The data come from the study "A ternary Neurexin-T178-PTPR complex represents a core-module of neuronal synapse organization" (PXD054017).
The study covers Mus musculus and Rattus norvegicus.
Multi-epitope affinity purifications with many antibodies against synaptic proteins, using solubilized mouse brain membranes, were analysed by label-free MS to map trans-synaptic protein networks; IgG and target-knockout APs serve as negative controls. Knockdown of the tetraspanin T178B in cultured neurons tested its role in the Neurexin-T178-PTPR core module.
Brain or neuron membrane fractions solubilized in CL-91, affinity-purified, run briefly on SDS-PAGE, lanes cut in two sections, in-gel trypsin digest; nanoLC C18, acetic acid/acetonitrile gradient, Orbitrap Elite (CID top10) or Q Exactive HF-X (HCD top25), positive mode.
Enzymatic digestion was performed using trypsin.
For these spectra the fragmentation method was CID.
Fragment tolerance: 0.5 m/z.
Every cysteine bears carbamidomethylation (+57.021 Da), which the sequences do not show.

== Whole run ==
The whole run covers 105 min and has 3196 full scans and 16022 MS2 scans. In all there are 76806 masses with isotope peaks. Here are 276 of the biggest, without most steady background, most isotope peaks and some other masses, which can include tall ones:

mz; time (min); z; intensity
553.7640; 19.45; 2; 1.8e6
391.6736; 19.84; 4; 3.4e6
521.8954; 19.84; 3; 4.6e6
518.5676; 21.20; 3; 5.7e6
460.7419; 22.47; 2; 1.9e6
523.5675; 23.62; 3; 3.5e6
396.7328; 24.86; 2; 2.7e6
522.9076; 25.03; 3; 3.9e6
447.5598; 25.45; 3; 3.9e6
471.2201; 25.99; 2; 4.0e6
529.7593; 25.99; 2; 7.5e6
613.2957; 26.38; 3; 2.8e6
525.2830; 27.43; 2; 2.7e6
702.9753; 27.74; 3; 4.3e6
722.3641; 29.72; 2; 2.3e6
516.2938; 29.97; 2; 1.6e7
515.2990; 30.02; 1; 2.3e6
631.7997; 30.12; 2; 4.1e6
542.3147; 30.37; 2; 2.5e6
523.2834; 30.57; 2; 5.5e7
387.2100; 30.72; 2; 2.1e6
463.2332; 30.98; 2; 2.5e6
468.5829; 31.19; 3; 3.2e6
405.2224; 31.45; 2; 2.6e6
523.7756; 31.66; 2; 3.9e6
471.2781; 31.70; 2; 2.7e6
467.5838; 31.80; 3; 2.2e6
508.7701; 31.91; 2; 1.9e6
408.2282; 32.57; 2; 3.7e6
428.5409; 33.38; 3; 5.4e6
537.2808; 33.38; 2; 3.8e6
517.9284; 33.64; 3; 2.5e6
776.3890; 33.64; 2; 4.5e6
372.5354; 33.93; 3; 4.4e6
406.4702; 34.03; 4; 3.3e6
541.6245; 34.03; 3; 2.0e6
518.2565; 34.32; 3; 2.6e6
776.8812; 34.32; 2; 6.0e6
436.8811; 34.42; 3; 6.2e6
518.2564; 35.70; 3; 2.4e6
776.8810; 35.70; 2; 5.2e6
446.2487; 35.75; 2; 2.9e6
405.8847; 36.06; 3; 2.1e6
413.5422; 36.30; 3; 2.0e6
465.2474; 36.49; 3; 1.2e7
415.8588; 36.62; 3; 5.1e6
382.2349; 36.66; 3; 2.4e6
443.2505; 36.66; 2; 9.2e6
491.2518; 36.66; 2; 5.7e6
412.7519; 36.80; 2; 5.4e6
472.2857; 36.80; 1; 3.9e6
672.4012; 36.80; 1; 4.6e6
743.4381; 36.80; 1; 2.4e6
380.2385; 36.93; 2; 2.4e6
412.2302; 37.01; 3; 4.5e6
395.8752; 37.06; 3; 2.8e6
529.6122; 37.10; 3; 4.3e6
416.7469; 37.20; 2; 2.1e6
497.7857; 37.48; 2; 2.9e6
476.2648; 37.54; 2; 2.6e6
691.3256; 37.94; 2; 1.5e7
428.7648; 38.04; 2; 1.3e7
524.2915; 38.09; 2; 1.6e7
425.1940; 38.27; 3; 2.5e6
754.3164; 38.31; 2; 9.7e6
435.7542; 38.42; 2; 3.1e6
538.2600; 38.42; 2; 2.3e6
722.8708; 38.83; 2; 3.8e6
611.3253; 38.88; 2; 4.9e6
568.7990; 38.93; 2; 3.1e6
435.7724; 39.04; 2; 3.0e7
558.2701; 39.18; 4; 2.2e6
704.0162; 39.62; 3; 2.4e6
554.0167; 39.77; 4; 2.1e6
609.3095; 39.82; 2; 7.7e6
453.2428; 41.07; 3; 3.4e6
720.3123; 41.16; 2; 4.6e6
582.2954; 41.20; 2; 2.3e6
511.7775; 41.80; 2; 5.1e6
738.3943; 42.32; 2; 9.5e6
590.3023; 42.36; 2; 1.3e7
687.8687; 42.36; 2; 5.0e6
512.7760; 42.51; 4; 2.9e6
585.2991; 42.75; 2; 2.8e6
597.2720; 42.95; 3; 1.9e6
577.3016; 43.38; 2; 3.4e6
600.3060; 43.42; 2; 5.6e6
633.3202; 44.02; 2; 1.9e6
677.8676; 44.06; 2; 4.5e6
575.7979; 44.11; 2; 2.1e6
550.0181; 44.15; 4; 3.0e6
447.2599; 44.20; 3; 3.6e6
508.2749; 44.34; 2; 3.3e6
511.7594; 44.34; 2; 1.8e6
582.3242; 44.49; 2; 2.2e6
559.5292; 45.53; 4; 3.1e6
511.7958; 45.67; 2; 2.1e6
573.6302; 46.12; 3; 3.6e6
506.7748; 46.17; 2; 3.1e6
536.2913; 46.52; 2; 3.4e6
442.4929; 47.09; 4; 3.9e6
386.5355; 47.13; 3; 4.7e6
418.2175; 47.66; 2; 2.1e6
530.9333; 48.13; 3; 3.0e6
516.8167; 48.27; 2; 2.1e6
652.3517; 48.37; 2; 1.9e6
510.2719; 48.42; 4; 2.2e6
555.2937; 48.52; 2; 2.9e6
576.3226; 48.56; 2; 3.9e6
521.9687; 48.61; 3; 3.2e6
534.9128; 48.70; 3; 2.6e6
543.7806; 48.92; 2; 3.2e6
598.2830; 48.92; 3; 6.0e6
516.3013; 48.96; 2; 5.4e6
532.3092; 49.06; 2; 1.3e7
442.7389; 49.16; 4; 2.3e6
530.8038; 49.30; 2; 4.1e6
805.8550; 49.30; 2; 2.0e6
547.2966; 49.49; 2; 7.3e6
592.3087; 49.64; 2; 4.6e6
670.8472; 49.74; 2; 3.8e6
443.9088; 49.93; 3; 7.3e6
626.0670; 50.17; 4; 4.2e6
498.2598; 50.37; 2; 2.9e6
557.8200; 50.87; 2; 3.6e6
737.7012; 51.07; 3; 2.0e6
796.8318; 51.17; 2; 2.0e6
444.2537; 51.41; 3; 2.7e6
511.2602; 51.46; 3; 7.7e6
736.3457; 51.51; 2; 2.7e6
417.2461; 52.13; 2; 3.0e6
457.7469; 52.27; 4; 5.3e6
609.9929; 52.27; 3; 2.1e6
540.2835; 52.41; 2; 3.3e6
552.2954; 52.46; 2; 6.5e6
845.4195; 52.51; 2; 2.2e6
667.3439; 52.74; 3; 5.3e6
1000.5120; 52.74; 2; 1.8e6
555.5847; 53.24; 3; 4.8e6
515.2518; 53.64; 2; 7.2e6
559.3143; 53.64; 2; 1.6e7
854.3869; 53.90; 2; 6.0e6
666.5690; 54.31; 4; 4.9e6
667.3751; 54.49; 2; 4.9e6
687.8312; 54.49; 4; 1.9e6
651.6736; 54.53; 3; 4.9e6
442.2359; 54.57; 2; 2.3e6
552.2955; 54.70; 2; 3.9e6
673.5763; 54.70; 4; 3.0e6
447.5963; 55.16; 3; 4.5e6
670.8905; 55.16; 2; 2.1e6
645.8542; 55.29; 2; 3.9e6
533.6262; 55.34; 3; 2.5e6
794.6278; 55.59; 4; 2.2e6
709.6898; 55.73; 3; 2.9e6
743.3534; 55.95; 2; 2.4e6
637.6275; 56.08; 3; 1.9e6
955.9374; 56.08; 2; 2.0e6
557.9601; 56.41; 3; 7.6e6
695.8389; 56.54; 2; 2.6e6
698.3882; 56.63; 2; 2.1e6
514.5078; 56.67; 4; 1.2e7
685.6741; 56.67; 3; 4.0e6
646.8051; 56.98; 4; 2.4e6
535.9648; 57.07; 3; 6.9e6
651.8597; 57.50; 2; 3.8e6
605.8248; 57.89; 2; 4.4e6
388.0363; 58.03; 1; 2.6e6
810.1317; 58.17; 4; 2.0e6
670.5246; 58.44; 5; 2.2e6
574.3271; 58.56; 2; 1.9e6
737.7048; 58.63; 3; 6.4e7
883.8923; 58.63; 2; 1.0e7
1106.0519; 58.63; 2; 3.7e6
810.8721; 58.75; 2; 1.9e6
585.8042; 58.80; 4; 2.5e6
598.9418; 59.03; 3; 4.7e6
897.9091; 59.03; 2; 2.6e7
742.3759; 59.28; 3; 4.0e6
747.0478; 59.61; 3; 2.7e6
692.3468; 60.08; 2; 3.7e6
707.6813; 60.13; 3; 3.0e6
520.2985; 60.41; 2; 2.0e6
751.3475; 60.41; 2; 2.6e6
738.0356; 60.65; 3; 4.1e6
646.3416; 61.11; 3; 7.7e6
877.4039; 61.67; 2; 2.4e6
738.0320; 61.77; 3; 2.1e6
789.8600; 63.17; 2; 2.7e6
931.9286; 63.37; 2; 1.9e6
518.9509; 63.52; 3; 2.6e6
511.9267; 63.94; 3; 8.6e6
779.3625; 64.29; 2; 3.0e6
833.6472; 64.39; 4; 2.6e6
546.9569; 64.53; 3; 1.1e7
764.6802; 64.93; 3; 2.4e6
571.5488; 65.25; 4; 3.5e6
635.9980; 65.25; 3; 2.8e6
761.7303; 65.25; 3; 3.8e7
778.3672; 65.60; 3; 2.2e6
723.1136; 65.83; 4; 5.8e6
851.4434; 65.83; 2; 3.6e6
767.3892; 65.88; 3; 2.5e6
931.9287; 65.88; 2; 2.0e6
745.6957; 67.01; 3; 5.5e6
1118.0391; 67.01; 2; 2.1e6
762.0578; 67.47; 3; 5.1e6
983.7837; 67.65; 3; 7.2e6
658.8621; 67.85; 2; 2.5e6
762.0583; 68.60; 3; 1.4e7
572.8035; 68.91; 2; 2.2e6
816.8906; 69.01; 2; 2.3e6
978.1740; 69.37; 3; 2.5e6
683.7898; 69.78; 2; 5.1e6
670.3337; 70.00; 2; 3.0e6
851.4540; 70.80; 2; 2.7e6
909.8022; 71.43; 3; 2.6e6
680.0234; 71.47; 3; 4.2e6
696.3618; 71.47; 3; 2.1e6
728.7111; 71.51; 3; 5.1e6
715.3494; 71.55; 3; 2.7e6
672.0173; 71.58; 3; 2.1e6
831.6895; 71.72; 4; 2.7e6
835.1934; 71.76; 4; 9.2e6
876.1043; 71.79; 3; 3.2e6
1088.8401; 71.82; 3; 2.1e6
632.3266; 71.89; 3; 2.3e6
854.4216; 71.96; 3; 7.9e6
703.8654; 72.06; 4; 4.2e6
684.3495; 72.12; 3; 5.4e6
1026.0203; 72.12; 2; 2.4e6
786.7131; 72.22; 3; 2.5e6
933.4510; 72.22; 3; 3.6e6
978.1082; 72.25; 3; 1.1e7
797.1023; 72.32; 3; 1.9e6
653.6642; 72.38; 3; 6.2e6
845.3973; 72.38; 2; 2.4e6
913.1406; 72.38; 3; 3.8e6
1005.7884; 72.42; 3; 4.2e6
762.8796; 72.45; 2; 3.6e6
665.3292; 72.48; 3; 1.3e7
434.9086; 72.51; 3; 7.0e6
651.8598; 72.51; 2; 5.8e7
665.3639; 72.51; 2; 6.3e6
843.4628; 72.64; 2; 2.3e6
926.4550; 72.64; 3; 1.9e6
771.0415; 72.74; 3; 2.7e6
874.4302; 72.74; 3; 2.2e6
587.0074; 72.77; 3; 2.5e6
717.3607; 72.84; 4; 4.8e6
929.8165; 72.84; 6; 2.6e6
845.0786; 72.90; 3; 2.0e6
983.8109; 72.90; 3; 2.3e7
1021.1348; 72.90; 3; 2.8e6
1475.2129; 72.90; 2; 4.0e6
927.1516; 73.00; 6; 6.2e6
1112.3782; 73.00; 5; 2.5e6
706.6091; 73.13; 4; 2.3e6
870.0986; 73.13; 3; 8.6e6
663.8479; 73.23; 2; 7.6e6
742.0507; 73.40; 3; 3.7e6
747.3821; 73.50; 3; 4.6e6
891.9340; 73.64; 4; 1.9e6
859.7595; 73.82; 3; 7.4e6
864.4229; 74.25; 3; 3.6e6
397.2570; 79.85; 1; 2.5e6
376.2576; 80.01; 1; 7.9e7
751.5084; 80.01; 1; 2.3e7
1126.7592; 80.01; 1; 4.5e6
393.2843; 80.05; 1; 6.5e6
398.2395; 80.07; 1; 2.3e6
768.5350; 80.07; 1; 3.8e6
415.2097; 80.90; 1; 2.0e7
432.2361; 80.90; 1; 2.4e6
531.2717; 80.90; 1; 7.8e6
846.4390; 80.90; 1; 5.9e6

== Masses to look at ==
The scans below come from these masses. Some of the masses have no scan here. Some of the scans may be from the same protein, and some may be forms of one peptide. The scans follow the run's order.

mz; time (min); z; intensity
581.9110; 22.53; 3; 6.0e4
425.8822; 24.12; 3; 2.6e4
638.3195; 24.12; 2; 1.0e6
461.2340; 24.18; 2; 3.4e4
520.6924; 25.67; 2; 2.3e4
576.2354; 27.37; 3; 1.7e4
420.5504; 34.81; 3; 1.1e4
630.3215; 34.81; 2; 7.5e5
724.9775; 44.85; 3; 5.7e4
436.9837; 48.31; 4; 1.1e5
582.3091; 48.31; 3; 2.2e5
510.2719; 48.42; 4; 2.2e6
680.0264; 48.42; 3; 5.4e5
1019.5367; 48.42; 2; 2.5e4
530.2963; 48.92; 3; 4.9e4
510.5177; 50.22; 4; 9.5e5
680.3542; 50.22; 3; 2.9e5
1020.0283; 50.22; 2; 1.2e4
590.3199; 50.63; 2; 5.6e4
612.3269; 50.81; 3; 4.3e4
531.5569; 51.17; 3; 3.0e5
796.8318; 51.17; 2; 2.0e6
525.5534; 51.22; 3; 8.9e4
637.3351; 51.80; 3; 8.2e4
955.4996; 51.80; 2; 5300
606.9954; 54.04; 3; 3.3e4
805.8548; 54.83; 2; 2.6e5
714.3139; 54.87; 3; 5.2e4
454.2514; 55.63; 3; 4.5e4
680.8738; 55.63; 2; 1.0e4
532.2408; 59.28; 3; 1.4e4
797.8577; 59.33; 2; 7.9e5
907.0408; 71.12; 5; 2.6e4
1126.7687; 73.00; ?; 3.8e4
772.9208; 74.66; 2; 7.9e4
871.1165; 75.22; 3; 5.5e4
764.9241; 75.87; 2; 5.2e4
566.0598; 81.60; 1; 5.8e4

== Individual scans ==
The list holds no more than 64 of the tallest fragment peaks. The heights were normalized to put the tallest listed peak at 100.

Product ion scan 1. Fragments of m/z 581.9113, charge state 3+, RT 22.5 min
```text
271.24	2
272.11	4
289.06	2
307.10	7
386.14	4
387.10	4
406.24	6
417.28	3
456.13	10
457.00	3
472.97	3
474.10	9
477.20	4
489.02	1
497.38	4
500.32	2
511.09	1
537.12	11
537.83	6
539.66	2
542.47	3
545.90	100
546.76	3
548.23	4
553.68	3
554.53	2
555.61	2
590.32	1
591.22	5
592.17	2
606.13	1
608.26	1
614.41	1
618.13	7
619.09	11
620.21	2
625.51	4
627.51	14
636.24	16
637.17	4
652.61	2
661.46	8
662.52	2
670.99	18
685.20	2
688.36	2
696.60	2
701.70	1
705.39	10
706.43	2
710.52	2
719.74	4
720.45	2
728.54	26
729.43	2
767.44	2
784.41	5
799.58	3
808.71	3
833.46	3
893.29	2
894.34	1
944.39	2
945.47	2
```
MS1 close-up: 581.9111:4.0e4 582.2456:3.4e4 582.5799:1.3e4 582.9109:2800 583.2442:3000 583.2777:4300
Peaks accounted for:
307.10 → y2
406.24 → y3
477.20 → y4
591.22 → y5
705.39 → y6
833.46 → y7
417.28 → y7^2
497.38 → y8^2
545.90 → y9^2
627.51 → y10^2
670.99 → y11^2
728.54 → y12^2
456.13 → b7^2
386.14 → b3-H2O
474.10 → b4-NH3
636.24 → b5-H2O
893.29 → b7-H2O
592.17 → y5 isotope
706.43 → y6 isotope
894.34 → b7-H2O isotope
Rank 1: QCDSYPCKNNAVCK, 0.99
From: Neurexin-3 (Nrxn3, Q6P9K9)

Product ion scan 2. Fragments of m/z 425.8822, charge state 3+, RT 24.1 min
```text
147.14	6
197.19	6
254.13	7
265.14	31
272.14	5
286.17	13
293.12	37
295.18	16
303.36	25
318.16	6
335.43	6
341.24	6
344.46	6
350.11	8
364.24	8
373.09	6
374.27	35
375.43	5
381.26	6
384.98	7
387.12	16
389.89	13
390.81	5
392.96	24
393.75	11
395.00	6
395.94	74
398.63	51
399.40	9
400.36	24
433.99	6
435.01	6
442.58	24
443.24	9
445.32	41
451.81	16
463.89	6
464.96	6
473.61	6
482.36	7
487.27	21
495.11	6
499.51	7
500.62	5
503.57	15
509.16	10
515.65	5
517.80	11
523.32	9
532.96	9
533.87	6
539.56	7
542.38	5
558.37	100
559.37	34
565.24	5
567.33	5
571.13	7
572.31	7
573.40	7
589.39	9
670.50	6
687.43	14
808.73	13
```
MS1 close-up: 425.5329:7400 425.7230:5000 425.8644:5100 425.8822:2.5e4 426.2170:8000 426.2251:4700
Peaks accounted for:
147.14 → y1
303.36 → y3
374.27 → y4
445.32 → y5
687.43 → y7
482.36 → y9^2
517.80 → y10^2
589.39 → b5
451.81 → b8^2
487.27 → b9^2
286.17 → y3-NH3
542.38 → y6-NH3
572.31 → b5-NH3
295.18 → b3-H2O or b5^2
375.43 → y4 isotope
Rank 1: QLAEM[+15.9949]QNAAGVK, 0.99
From: Neurexin-3 (Nrxn3, Q6P9K9)

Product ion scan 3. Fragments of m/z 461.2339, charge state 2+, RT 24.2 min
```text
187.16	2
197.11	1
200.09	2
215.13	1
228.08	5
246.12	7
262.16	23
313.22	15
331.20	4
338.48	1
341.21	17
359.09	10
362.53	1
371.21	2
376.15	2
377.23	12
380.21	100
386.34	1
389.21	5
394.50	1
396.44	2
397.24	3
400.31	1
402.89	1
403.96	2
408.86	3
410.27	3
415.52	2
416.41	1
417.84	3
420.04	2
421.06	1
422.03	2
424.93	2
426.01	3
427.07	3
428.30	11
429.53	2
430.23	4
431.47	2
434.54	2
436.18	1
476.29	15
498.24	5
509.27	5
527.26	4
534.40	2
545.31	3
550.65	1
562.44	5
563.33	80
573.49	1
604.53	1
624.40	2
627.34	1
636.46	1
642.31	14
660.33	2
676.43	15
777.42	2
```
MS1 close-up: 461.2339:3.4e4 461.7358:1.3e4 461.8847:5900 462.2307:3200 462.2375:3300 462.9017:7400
Peaks accounted for:
262.16 → y2
377.23 → y3
476.29 → y4
563.33 → y5
676.43 → y6
389.21 → y7^2
417.84 → y8^2
246.12 → b3
359.09 → b4
660.33 → b7
380.21 → y7-H2O^2
228.08 → b3-H2O
341.21 → b4-H2O
428.30 → b5-H2O
527.26 → b6-H2O
642.31 → b7-H2O
331.20 → a4
Rank 1: SGTISVN[+0.9840]SR, 0.99
From: Neurexin-3 (Nrxn3, Q6P9K9)

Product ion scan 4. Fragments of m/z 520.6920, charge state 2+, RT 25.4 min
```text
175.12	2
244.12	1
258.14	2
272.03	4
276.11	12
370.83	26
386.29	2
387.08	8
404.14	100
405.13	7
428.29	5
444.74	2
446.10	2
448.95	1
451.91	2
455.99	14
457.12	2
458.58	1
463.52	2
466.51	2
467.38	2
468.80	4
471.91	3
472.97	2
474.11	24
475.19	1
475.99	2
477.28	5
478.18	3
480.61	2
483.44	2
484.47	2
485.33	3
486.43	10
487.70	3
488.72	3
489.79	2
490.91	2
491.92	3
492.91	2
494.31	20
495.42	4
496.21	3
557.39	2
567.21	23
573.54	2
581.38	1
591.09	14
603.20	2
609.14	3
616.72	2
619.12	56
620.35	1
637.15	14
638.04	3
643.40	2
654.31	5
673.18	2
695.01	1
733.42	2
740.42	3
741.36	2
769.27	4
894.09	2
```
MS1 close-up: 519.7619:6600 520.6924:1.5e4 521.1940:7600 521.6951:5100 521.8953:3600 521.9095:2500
Peaks accounted for:
404.14 → y3
567.21 → y4
654.31 → y5
769.27 → y6
272.03 → b2
474.11 → b4
637.15 → b5
894.09 → b7
455.99 → b4-H2O
619.12 → b5-H2O
609.14 → a5
405.13 → y3 isotope
475.19 → b4 isotope
638.04 → b5 isotope
Rank 1: [-17.0265]-QCDSYPCK, 0.99
From: Neurexin-3 (Nrxn3, Q6P9K9)

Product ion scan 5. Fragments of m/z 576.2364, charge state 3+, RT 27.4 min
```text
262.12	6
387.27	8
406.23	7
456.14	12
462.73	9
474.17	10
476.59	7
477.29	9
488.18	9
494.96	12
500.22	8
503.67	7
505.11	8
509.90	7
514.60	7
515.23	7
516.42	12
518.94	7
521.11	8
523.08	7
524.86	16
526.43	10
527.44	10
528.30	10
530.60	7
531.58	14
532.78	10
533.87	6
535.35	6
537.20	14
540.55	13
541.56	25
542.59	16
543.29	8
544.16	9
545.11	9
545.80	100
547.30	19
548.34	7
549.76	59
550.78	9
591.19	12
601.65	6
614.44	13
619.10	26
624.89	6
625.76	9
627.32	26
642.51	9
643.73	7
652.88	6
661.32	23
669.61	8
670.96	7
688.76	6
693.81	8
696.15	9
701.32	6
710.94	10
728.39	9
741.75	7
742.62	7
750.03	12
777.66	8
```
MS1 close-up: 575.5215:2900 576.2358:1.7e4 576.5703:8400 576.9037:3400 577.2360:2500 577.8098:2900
Relative to scan 1, the neutral mass is about 17.02 Da lighter. Recurring here: that scan's y3, y4, y5, y9^2, y10^2, y11^2 and y12^2.
Peaks accounted for:
406.23 → y3
477.29 → y4
591.19 → y5
545.80 → y9^2
627.32 → y10^2
670.96 → y11^2
728.39 → y12^2
387.27 → b3
474.17 → b4
625.76 → b10^2
661.32 → b11^2
710.94 → b12^2
456.14 → b4-H2O
Rank 1: [-17.0265]-QCDSYPCKNNAVCK, 0.99
From: Neurexin-3 (Nrxn3, Q6P9K9)

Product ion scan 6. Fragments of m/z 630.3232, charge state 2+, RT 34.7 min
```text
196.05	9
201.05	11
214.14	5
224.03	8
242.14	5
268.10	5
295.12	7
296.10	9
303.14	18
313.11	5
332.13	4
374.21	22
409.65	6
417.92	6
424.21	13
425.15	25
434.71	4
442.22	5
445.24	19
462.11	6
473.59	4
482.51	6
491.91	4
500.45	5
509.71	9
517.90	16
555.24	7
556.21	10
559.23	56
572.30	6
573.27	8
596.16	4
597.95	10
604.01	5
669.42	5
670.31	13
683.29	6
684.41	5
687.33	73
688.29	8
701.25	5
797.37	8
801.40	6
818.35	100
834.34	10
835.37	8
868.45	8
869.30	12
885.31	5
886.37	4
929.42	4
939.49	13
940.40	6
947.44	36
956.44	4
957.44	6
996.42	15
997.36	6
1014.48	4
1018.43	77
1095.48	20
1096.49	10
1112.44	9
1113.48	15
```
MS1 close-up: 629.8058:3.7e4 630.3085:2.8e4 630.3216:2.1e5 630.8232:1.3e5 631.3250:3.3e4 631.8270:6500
Relative to scan 2, this peptide measures about 15.99 Da lighter. Shared peaks include that scan's y3, y4, y5 and y7. Moved by the same mass, divided by the ion's charge: that scan's b5 to 573.27, y10^2 to 509.71.
Peaks accounted for:
303.14 → y3
374.21 → y4
445.24 → y5
559.23 → y6
687.33 → y7
818.35 → y8
409.65 → y8^2
947.44 → y9
1018.43 → y10
509.71 → y10^2
242.14 → b2
313.11 → b3
442.22 → b4
573.27 → b5
701.25 → b6
886.37 → b8
957.44 → b9
1014.48 → b10
1113.48 → b11
670.31 → y7-NH3
801.40 → y8-NH3
224.03 → b2-H2O
295.12 → b3-H2O
296.10 → b3-NH3
424.21 → b4-H2O
425.15 → b4-NH3
555.24 → b5-H2O
556.21 → b5-NH3
683.29 → b6-H2O
797.37 → b7-H2O
868.45 → b8-H2O
869.30 → b8-NH3
996.42 → b10-H2O
1095.48 → b11-H2O
214.14 → a2
688.29 → y7 isotope
Rank 1: QLAEMQNAAGVK, 0.99
From: Neurexin-3 (Nrxn3, Q6P9K9)

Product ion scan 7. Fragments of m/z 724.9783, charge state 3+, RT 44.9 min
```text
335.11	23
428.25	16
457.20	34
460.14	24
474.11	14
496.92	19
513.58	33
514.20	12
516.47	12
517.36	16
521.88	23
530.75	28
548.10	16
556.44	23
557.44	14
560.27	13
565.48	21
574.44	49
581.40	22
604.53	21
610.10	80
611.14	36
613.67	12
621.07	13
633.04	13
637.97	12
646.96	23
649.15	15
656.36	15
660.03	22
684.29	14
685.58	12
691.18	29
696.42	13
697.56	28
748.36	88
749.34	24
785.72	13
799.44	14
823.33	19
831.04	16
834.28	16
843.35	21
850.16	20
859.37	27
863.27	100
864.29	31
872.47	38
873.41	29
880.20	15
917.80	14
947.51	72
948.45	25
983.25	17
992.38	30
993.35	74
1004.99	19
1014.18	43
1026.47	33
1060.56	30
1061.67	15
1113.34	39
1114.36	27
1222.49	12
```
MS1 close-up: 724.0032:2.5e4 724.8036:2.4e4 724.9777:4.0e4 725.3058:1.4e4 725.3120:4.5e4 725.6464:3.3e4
Peaks accounted for:
457.20 → y3
691.18 → y5
748.36 → y6
863.27 → y7
1026.47 → y8
1113.34 → y9
613.67 → y10^2
834.28 → b7
947.51 → b8
1060.56 → b9
530.75 → b9^2
574.44 → b10^2
785.72 → b14^2
1014.18 → b17^2
521.88 → b9-H2O^2
565.48 → b10-H2O^2
646.96 → b11-H2O^2
864.29 → y7 isotope
948.45 → b8 isotope
1061.67 → b9 isotope
1114.36 → y9 isotope
Rank 1: TCEREASILSYDGSM[+15.9949]YM[+15.9949]K, 0.99
From: Neurexin-3 (Nrxn3, Q6P9K9)

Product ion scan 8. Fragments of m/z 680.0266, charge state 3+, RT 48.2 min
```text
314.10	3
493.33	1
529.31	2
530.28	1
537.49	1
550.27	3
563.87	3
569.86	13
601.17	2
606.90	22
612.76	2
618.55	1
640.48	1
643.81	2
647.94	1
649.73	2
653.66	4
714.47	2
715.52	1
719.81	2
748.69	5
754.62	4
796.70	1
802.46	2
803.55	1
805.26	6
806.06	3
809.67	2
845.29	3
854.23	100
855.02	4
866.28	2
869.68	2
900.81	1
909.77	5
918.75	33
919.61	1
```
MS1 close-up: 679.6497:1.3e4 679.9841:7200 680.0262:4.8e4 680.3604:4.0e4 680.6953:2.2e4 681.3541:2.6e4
Peaks accounted for:
529.31 → y4
550.27 → y9^2
606.90 → y10^2
748.69 → y13^2
854.23 → y15^2
569.86 → y15^3
918.75 → y16^2
612.76 → y16^3
314.10 → b3-H2O
530.28 → y4 isotope
Rank 1: TTEPNGLILFTHGKPQER, 0.99
From: Neurexin-3 (Nrxn3, Q6P9K9)

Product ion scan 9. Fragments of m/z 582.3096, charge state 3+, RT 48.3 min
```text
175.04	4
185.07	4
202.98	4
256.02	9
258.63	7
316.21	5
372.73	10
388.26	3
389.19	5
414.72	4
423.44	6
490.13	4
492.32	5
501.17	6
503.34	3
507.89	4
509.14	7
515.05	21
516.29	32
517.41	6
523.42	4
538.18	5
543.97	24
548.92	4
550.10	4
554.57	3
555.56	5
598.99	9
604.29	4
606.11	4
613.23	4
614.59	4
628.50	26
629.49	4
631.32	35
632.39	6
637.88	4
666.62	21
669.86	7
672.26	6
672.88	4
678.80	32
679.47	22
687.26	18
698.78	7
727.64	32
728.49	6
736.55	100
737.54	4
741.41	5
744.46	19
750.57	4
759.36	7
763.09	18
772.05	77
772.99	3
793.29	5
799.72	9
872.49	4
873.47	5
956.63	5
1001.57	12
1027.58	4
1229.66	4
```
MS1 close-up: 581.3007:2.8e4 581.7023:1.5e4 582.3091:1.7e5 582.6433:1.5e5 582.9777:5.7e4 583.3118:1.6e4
Peaks accounted for:
516.29 → y5
258.63 → y5^2
631.32 → y6
316.21 → y6^2
744.46 → y7
372.73 → y7^2
873.47 → y8
628.50 → y11^2
678.80 → y12^2
736.55 → y13^2
772.05 → y14^2
515.05 → y14^3
543.97 → y15^3
202.98 → b2
389.19 → b4
490.13 → b5
759.36 → b7
872.49 → b8
1001.57 → b9
1229.66 → b11
672.26 → b13^2
750.57 → b14^2
799.72 → b15^2
727.64 → y13-H2O^2
763.09 → y14-H2O^2
185.07 → b2-H2O
256.02 → b3-H2O
175.04 → a2
517.41 → y5 isotope
632.39 → y6 isotope
Rank 1: DSADTLRLELDGGRVK, 0.99
From: Neurexin-3 (Nrxn3, Q6P9K9)

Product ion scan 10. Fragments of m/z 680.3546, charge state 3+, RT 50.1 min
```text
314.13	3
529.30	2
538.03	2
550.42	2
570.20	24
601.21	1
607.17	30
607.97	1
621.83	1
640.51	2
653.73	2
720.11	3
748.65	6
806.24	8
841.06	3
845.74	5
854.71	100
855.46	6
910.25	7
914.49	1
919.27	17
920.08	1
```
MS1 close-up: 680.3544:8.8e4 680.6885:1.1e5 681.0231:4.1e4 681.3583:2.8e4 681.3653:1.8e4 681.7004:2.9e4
Relative to scan 8, the neutral mass is about 0.98 Da heavier. Shared peaks include that scan's y9^2, y10^2, y13^2, y15^2 and y15^3.
Peaks accounted for:
550.42 → y9^2
607.17 → y10^2
720.11 → y12^2
748.65 → y13^2
806.24 → y14^2
854.71 → y15^2
570.20 → y15^3
919.27 → y16^2
314.13 → b3-H2O
Rank 1: TTEPN[+0.9840]GLILFTHGKPQER, 0.85
From: Neurexin-3 (Nrxn3, Q6P9K9)

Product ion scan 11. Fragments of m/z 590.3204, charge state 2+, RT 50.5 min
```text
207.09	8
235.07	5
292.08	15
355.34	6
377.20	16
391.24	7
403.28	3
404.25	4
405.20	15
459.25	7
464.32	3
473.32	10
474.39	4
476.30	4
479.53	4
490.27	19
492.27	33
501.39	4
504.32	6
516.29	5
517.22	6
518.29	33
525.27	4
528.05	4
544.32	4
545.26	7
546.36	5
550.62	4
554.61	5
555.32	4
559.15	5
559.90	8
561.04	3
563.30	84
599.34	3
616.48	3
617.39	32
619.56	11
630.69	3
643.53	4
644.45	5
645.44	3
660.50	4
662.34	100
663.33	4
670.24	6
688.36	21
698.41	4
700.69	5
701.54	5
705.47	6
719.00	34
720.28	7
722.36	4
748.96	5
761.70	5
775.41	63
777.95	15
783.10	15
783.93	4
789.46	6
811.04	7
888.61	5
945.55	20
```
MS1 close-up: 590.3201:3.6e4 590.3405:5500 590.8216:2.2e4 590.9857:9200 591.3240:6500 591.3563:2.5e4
Peaks accounted for:
391.24 → y3
492.27 → y4
563.30 → y5
662.34 → y6
775.41 → y7
945.55 → y9
473.32 → y9^2
235.07 → b2
292.08 → b3
405.20 → b4
518.29 → b5
617.39 → b6
688.36 → b7
789.46 → b8
545.26 → y5-H2O
599.34 → b6-H2O
207.09 → a2
377.20 → a4
490.27 → a5
663.33 → y6 isotope
Rank 1: AYGLLVATTS[+27.9949]R, 0.55 / AYGLLVATT[+27.9949]SR, 0.35
The fragments leave the site open.
From: Neurexin-3 (Nrxn3, Q6P9K9)

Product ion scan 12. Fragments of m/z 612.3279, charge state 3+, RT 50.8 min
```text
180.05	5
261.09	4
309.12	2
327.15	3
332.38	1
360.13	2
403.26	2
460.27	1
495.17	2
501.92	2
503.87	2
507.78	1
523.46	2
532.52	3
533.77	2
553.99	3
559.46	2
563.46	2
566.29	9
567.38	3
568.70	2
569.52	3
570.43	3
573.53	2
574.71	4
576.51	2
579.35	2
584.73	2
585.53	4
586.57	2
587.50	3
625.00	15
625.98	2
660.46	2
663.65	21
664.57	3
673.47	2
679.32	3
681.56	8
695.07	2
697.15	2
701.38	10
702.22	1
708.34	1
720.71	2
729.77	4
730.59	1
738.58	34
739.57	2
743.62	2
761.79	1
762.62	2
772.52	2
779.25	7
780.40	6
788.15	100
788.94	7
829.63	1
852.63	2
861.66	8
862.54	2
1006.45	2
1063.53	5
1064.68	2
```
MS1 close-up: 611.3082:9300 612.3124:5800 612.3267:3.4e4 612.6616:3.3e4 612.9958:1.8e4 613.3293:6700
Peaks accounted for:
566.29 → y5
679.32 → y6
503.87 → y9^2
1063.53 → y10
532.52 → y10^2
625.00 → y12^2
681.56 → y13^2
738.58 → y14^2
788.15 → y15^2
861.66 → y16^2
261.09 → b2
567.38 → y5 isotope
1064.68 → y10 isotope
Rank 1: LM[+15.9949]VNLGKGPETLYAGQK, 0.99
From: a variant or close relative of Neurexin-3 (Nrxn3, Q6P9K9)

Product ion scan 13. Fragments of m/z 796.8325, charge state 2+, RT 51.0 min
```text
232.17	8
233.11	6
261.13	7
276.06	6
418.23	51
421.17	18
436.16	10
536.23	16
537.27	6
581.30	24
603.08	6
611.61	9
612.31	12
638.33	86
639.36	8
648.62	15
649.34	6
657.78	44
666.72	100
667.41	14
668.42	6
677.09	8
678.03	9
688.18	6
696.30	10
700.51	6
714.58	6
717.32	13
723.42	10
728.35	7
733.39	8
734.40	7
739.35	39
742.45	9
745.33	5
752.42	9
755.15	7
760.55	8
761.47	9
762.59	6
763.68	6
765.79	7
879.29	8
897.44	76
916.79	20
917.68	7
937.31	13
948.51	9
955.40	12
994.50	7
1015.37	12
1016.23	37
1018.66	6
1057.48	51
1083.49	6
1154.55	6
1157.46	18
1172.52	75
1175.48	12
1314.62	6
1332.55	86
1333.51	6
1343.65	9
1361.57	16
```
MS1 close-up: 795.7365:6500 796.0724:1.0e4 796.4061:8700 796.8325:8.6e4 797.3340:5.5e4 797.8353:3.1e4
Peaks accounted for:
232.17 → y2
418.23 → y3
581.30 → y4
638.33 → y5
739.35 → y6
897.44 → y8
1057.48 → y9
1172.52 → y10
1332.55 → y11
666.72 → y11^2
723.42 → y12^2
261.13 → b2
421.17 → b3
536.23 → b4
696.30 → b5
955.40 → b8
1175.48 → b10
1361.57 → b11
1154.55 → y10-H2O
1314.62 → y11-H2O
657.78 → y11-H2O^2
937.31 → b8-H2O
994.50 → b9-H2O
1157.46 → b10-H2O
537.27 → b4 isotope
639.36 → y5 isotope
Rank 1: FICDCTGTGYWGR, 0.99
From: Neurexin-3 (Nrxn3, Q6P9K9)

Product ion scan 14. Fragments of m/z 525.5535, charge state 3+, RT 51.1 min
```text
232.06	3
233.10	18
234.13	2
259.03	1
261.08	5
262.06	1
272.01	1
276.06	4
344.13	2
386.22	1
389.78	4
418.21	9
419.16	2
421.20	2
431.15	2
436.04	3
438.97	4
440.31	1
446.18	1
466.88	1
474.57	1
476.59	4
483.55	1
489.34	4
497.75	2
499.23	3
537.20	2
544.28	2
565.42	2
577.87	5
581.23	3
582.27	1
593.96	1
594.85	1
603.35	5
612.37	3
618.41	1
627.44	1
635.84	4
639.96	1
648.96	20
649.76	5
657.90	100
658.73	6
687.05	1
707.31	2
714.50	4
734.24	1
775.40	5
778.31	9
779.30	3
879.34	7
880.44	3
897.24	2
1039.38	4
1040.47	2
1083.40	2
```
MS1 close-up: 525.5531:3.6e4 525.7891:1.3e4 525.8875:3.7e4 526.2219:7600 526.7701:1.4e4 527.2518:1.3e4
Peaks accounted for: no ion series assigned
Rank 1: none found

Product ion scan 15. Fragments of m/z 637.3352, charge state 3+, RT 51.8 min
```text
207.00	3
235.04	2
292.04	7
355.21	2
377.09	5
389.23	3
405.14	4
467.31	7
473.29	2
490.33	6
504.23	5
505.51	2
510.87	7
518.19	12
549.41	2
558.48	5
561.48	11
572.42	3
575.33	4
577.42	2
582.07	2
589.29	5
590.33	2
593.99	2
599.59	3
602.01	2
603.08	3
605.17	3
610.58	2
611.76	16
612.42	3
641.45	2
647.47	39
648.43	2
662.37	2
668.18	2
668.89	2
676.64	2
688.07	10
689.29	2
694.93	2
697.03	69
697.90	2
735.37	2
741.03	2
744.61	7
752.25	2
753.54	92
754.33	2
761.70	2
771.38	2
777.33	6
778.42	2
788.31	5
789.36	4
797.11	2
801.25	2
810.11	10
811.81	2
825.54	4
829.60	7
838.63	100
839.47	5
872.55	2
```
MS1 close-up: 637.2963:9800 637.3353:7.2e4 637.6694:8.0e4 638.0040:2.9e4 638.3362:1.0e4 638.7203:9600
Peaks accounted for:
389.23 → y3
504.23 → y4
575.33 → y5
777.33 → y7
510.87 → y9^2
561.48 → y10^2
611.76 → y11^2
647.47 → y12^2
697.03 → y13^2
753.54 → y14^2
810.11 → y15^2
838.63 → y16^2
235.04 → b2
292.04 → b3
405.14 → b4
518.19 → b5
811.81 → b16^2
688.07 → y13-H2O^2
207.00 → a2
778.42 → y7 isotope
Rank 1: AYGLLVATTSRDSADTLR, 0.99
From: Neurexin-3 (Nrxn3, Q6P9K9)

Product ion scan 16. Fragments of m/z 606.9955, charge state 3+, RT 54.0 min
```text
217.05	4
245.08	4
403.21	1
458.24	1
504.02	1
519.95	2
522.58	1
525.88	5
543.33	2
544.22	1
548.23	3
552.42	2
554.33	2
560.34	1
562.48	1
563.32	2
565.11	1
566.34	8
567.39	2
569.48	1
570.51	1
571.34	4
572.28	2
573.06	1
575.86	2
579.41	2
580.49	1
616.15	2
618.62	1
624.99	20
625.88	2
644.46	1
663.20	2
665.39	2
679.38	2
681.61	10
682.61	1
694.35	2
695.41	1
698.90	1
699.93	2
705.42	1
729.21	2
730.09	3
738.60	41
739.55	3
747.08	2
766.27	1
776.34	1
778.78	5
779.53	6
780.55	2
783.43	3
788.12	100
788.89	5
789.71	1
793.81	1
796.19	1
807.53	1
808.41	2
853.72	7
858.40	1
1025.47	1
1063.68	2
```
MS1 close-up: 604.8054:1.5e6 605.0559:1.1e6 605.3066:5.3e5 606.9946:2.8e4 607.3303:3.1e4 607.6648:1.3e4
Compared with scan 12, the neutral mass is about 16.00 Da lighter. Shared peaks include scan 12's y5, y6, y10, y12^2, y13^2, y14^2 and y15^2. Moved by the same mass, divided by the ion's charge: that scan's b2 to 245.08, y16^2 to 853.72.
Peaks accounted for:
566.34 → y5
679.38 → y6
1063.68 → y10
624.99 → y12^2
681.61 → y13^2
738.60 → y14^2
788.12 → y15^2
525.88 → y15^3
853.72 → y16^2
245.08 → b2
571.34 → b5
548.23 → y5-H2O
217.05 → a2
567.39 → y5 isotope
572.28 → b5 isotope
Rank 1: LMVNLGKGPETLYAGQK, 0.99
From: a variant or close relative of Neurexin-3 (Nrxn3, Q6P9K9)

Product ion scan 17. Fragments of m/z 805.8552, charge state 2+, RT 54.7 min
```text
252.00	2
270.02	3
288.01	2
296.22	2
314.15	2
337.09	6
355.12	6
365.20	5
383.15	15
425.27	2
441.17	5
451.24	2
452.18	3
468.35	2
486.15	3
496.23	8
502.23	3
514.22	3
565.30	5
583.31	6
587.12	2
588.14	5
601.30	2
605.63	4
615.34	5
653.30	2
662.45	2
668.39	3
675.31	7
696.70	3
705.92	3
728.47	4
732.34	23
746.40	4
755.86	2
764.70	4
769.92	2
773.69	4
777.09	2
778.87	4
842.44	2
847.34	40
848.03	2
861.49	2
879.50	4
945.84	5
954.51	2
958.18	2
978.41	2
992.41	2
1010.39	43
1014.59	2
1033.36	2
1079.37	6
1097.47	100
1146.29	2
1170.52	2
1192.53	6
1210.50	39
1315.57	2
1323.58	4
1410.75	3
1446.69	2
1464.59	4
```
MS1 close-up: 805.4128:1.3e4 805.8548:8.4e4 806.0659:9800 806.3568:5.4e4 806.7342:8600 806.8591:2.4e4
Peaks accounted for:
441.17 → y3
588.14 → y4
675.31 → y5
732.34 → y6
847.34 → y7
1010.39 → y8
1097.47 → y9
1210.50 → y10
1323.58 → y11
1410.75 → y12
705.92 → y12^2
514.22 → b5
601.30 → b6
879.50 → b8
1170.52 → b11
1464.59 → b13
992.41 → y8-H2O
1079.37 → y9-H2O
1192.53 → y10-H2O
270.02 → b3-H2O
383.15 → b4-H2O
496.23 → b5-H2O
583.31 → b6-H2O
746.40 → b7-H2O
861.49 → b8-H2O
1315.57 → b12-H2O
1446.69 → b13-H2O
Rank 1: EASILSYDGSM[+15.9949]YMK, 0.98
From: Neurexin-3 (Nrxn3, Q6P9K9)

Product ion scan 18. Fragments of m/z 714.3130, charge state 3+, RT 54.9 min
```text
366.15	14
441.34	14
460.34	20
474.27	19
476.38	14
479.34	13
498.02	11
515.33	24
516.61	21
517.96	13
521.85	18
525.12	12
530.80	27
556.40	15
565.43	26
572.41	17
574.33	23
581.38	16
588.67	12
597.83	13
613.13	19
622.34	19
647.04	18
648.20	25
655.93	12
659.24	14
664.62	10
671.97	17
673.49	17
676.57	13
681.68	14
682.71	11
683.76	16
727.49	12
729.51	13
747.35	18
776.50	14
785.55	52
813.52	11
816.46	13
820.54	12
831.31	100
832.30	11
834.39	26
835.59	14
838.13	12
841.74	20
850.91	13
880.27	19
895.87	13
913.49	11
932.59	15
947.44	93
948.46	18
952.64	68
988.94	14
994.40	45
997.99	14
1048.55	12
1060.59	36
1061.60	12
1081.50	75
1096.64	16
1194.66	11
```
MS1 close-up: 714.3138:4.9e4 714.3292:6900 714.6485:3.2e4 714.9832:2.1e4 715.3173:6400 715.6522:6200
Relative to scan 7, this peptide measures about 32.00 Da lighter. The peaks in common include that scan's b7, b8, b9, b9^2, b10^2 and b14^2. Moved by the same mass, divided by the ion's charge: that scan's b17^2 to 997.99, y7 to 831.31, y8 to 994.40, y9 to 1081.50, y10^2 to 597.83.
Peaks accounted for:
441.34 → y3
572.41 → y4
831.31 → y7
994.40 → y8
1081.50 → y9
597.83 → y10^2
747.35 → b6
834.39 → b7
947.44 → b8
474.27 → b8^2
1060.59 → b9
530.80 → b9^2
574.33 → b10^2
655.93 → b11^2
785.55 → b14^2
850.91 → b15^2
932.59 → b16^2
997.99 → b17^2
565.43 → b10-H2O^2
776.50 → b14-H2O^2
659.24 → y5 or b5-NH3
832.30 → y7 isotope
948.46 → b8 isotope
1061.60 → b9 isotope
Rank 1: TCEREASILSYDGSMYMK, 0.99
From: Neurexin-3 (Nrxn3, Q6P9K9)

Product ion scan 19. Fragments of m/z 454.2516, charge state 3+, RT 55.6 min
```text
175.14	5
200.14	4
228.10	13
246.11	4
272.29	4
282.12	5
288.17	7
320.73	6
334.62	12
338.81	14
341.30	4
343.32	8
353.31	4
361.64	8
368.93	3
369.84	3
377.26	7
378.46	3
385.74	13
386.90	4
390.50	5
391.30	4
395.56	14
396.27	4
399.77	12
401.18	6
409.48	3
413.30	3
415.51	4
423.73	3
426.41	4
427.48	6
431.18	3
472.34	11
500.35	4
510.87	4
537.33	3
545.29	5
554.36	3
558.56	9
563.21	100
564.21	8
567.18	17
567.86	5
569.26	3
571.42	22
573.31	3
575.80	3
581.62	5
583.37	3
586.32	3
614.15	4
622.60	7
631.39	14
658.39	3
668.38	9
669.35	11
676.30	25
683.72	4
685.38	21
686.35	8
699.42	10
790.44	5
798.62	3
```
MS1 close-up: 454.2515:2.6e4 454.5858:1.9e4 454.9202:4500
Peaks accounted for:
175.14 → y1
288.17 → y2
563.21 → y4
676.30 → y5
338.81 → y5^2
790.44 → y6
395.56 → y6^2
510.87 → y8^2
567.18 → y9^2
631.39 → y10^2
228.10 → b2
341.30 → b3
472.34 → b4
571.42 → b5
685.38 → b6
399.77 → b7^2
431.18 → y3-NH3
668.38 → b6-NH3
200.14 → a2
334.62 → b6-NH3^2 or b6-H2O^2
564.21 → y4 isotope
686.35 → b6 isotope
Rank 1: VKLMVNLDCIR, 0.99
From: Neurexin-3 (Nrxn3, Q6P9K9)

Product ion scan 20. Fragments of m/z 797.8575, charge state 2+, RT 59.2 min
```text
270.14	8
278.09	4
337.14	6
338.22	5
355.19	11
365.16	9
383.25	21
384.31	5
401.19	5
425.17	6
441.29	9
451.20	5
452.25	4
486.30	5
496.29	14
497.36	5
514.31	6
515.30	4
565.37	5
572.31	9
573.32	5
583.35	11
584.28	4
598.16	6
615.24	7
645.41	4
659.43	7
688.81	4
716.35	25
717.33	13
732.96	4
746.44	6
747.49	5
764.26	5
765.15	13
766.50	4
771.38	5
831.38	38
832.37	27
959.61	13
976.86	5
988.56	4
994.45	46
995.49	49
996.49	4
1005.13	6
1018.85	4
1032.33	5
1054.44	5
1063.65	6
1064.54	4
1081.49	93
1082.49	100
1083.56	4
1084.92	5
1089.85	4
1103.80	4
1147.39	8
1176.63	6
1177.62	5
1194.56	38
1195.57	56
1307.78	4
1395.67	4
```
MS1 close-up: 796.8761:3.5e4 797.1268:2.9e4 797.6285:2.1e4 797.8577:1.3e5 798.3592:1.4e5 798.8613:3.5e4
Against scan 17, this peptide measures about 16.00 Da lighter. Recurring here: that scan's b5 and y3. Moved by the same mass: that scan's y4 to 572.31, y5 to 659.43, y6 to 716.35, y7 to 831.38, y8 to 994.45.
Peaks accounted for:
278.09 → y2
441.29 → y3
572.31 → y4
659.43 → y5
716.35 → y6
831.38 → y7
994.45 → y8
1081.49 → y9
1194.56 → y10
1307.78 → y11
401.19 → b4
514.31 → b5
1176.63 → y10-H2O
270.14 → b3-H2O
383.25 → b4-H2O
496.29 → b5-H2O
583.35 → b6-H2O
746.44 → b7-H2O
486.30 → a5
995.49 → a10
384.31 → b4-H2O isotope
497.36 → b5-H2O isotope
584.28 → b6-H2O isotope
717.33 → y6 isotope
832.37 → y7 isotope
Rank 1: EASILSYDGSMYMK, 0.85 / EATVLSYDGSM[+15.9949]FMK, 0.05 / EATVLSYDGSMYMK, 0.05
Different peptides fit this precursor.
From: Neurexin-3 (Nrxn3, Q6P9K9)

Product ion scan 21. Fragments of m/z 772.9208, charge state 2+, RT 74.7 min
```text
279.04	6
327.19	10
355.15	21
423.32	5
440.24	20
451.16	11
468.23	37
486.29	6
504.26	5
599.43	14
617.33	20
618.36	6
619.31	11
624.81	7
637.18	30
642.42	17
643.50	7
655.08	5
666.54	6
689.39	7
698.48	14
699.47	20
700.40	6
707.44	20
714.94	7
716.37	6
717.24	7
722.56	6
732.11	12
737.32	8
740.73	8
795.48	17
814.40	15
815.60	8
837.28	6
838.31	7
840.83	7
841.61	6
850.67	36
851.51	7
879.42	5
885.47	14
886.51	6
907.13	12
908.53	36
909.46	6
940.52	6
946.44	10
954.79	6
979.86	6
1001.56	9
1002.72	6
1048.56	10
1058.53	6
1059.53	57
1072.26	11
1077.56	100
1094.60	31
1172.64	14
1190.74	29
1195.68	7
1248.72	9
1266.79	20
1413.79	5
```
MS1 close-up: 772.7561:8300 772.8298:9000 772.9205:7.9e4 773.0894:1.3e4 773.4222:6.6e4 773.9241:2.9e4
Peaks accounted for:
279.04 → y2
451.16 → y4
637.18 → y5
879.42 → y7
1077.56 → y9
1190.74 → y10
355.15 → b4
468.23 → b5
666.54 → b7
795.48 → b8
908.53 → b9
1094.60 → b10
1195.68 → b11
1266.79 → b12
1413.79 → b13
619.31 → y5-H2O
1172.64 → y10-H2O
1248.72 → b12-H2O
327.19 → a4
440.24 → a5
909.46 → b9 isotope
Rank 1: AGLILPTELWTAM[+15.9949]L, 0.99
From: Neurexin-3 (Nrxn3, Q6P9K9)

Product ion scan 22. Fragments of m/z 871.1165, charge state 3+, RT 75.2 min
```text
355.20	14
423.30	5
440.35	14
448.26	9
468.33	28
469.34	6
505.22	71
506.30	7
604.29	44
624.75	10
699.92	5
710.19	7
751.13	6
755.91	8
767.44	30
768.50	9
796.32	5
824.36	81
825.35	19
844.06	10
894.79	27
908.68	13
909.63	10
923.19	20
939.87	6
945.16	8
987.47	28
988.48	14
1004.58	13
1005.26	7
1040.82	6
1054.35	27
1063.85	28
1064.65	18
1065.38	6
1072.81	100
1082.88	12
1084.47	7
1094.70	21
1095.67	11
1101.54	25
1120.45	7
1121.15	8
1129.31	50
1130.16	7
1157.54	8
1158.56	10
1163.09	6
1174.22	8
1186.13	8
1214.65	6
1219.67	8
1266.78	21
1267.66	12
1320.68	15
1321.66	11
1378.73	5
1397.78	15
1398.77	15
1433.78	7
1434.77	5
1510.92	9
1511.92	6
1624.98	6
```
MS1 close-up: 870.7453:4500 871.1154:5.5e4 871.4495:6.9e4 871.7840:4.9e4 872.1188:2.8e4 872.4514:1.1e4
Relative to scan 21, the neutral mass is about 1066.50 Da heavier. The peaks in common include that scan's b4, b5, b9, b10 and b12.
Peaks accounted for:
448.26 → y3
505.22 → y4
604.29 → y5
767.44 → y6
824.36 → y7
987.47 → y8
1101.54 → y9
1214.65 → y10
1072.81 → y18^2
1129.31 → y19^2
355.20 → b4
468.33 → b5
908.68 → b9
1094.70 → b10
1266.78 → b12
1397.78 → b13
1510.92 → b14
755.91 → b14^2
1624.98 → b15
894.79 → b16^2
923.19 → b17^2
1004.58 → b18^2
1054.35 → b19^2
1082.88 → b20^2
1084.47 → y9-NH3
440.35 → a5
469.34 → b5 isotope
506.30 → y4 isotope
768.50 → y6 isotope
825.35 → y7 isotope
909.63 → b9 isotope
988.48 → y8 isotope
1095.67 → b10 isotope
1267.66 → b12 isotope
1398.77 → b13 isotope
1511.92 → b14 isotope
Rank 1: AGLILPTELWTAMLNYGYVGCIR, 0.99
From: Neurexin-3 (Nrxn3, Q6P9K9)

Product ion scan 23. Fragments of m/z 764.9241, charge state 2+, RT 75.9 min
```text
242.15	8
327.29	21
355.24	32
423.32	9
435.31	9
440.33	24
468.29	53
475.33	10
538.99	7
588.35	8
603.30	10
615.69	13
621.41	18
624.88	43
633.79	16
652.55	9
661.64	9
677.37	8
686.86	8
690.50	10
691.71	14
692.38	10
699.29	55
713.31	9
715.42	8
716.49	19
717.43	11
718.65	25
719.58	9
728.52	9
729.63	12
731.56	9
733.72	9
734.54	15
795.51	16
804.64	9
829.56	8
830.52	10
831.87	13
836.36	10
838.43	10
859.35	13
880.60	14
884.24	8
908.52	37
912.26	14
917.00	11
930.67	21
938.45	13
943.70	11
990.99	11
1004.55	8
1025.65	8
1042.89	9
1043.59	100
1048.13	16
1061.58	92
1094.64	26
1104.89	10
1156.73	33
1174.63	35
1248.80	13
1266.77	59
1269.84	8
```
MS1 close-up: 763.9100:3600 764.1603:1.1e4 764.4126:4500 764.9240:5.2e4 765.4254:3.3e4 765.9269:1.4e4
Relative to scan 21, this peptide measures about 15.99 Da lighter. The peaks in common include scan 21's b4, b5, b8, b9, b10 and b12. Moved by the same mass: that scan's y4 to 435.31, y5 to 621.41, y9 to 1061.58, y10 to 1174.63.
Peaks accounted for:
435.31 → y4
621.41 → y5
734.54 → y6
1061.58 → y9
1174.63 → y10
242.15 → b3
355.24 → b4
468.29 → b5
795.51 → b8
908.52 → b9
1094.64 → b10
1266.77 → b12
603.30 → y5-H2O
1269.84 → y11-H2O
1248.80 → b12-H2O
327.29 → a4
440.33 → a5
880.60 → a9
Rank 1: AGLILPTELWTAML, 0.99
From: Neurexin-3 (Nrxn3, Q6P9K9)

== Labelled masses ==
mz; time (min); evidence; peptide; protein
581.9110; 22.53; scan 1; QCDSYPCKNNAVCK; Nrxn3
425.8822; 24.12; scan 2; QLAEM[+15.9949]QNAAGVK; Nrxn3
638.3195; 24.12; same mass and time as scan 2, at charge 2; QLAEM[+15.9949]QNAAGVK; Nrxn3
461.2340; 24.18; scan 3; SGTISVN[+0.9840]SR; Nrxn3
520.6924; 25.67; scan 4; [-17.0265]-QCDSYPCK; Nrxn3
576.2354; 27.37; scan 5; [-17.0265]-QCDSYPCKNNAVCK; Nrxn3
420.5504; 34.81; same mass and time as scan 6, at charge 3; QLAEMQNAAGVK; Nrxn3
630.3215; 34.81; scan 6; QLAEMQNAAGVK; Nrxn3
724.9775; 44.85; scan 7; TCEREASILSYDGSM[+15.9949]YM[+15.9949]K; Nrxn3
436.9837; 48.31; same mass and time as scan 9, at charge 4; DSADTLRLELDGGRVK; Nrxn3
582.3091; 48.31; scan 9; DSADTLRLELDGGRVK; Nrxn3
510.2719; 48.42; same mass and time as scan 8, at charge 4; TTEPNGLILFTHGKPQER; Nrxn3
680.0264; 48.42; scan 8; TTEPNGLILFTHGKPQER; Nrxn3
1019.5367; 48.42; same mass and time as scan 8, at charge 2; TTEPNGLILFTHGKPQER; Nrxn3
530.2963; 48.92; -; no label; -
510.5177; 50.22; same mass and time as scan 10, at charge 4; TTEPN[+0.9840]GLILFTHGKPQER; Nrxn3
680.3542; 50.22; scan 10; TTEPN[+0.9840]GLILFTHGKPQER; Nrxn3
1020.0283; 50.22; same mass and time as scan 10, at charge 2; TTEPN[+0.9840]GLILFTHGKPQER; Nrxn3
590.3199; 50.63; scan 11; AYGLLVATTS[+27.9949]R (site uncertain); Nrxn3
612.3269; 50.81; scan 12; LM[+15.9949]VNLGKGPETLYAGQK; a variant or close relative of Nrxn3
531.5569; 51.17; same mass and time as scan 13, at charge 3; FICDCTGTGYWGR; Nrxn3
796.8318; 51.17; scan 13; FICDCTGTGYWGR; Nrxn3
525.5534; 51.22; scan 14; no label; -
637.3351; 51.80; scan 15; AYGLLVATTSRDSADTLR; Nrxn3
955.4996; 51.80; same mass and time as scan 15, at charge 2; AYGLLVATTSRDSADTLR; Nrxn3
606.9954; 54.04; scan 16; LMVNLGKGPETLYAGQK; a variant or close relative of Nrxn3
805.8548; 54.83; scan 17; EASILSYDGSM[+15.9949]YMK; Nrxn3
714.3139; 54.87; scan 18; TCEREASILSYDGSMYMK; Nrxn3
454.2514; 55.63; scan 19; VKLMVNLDCIR; Nrxn3
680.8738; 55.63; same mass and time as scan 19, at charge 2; VKLMVNLDCIR; Nrxn3
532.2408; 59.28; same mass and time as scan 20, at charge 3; EASILSYDGSMYMK; Nrxn3
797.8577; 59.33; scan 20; EASILSYDGSMYMK; Nrxn3
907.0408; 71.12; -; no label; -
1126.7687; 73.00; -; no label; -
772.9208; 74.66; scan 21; AGLILPTELWTAM[+15.9949]L; Nrxn3
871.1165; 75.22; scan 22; AGLILPTELWTAMLNYGYVGCIR; Nrxn3
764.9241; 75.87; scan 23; AGLILPTELWTAML; Nrxn3
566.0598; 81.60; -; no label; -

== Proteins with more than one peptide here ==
- Scans 1, 2, 3, 4, 5, 6, 7, 8, 9, 10, 11, 12, 13, 15, 16, 17, 18, 19, 20, 21, 22 and 23: 15 peptides of Neurexin-3 (Nrxn3, Q6P9K9) or of its close relatives.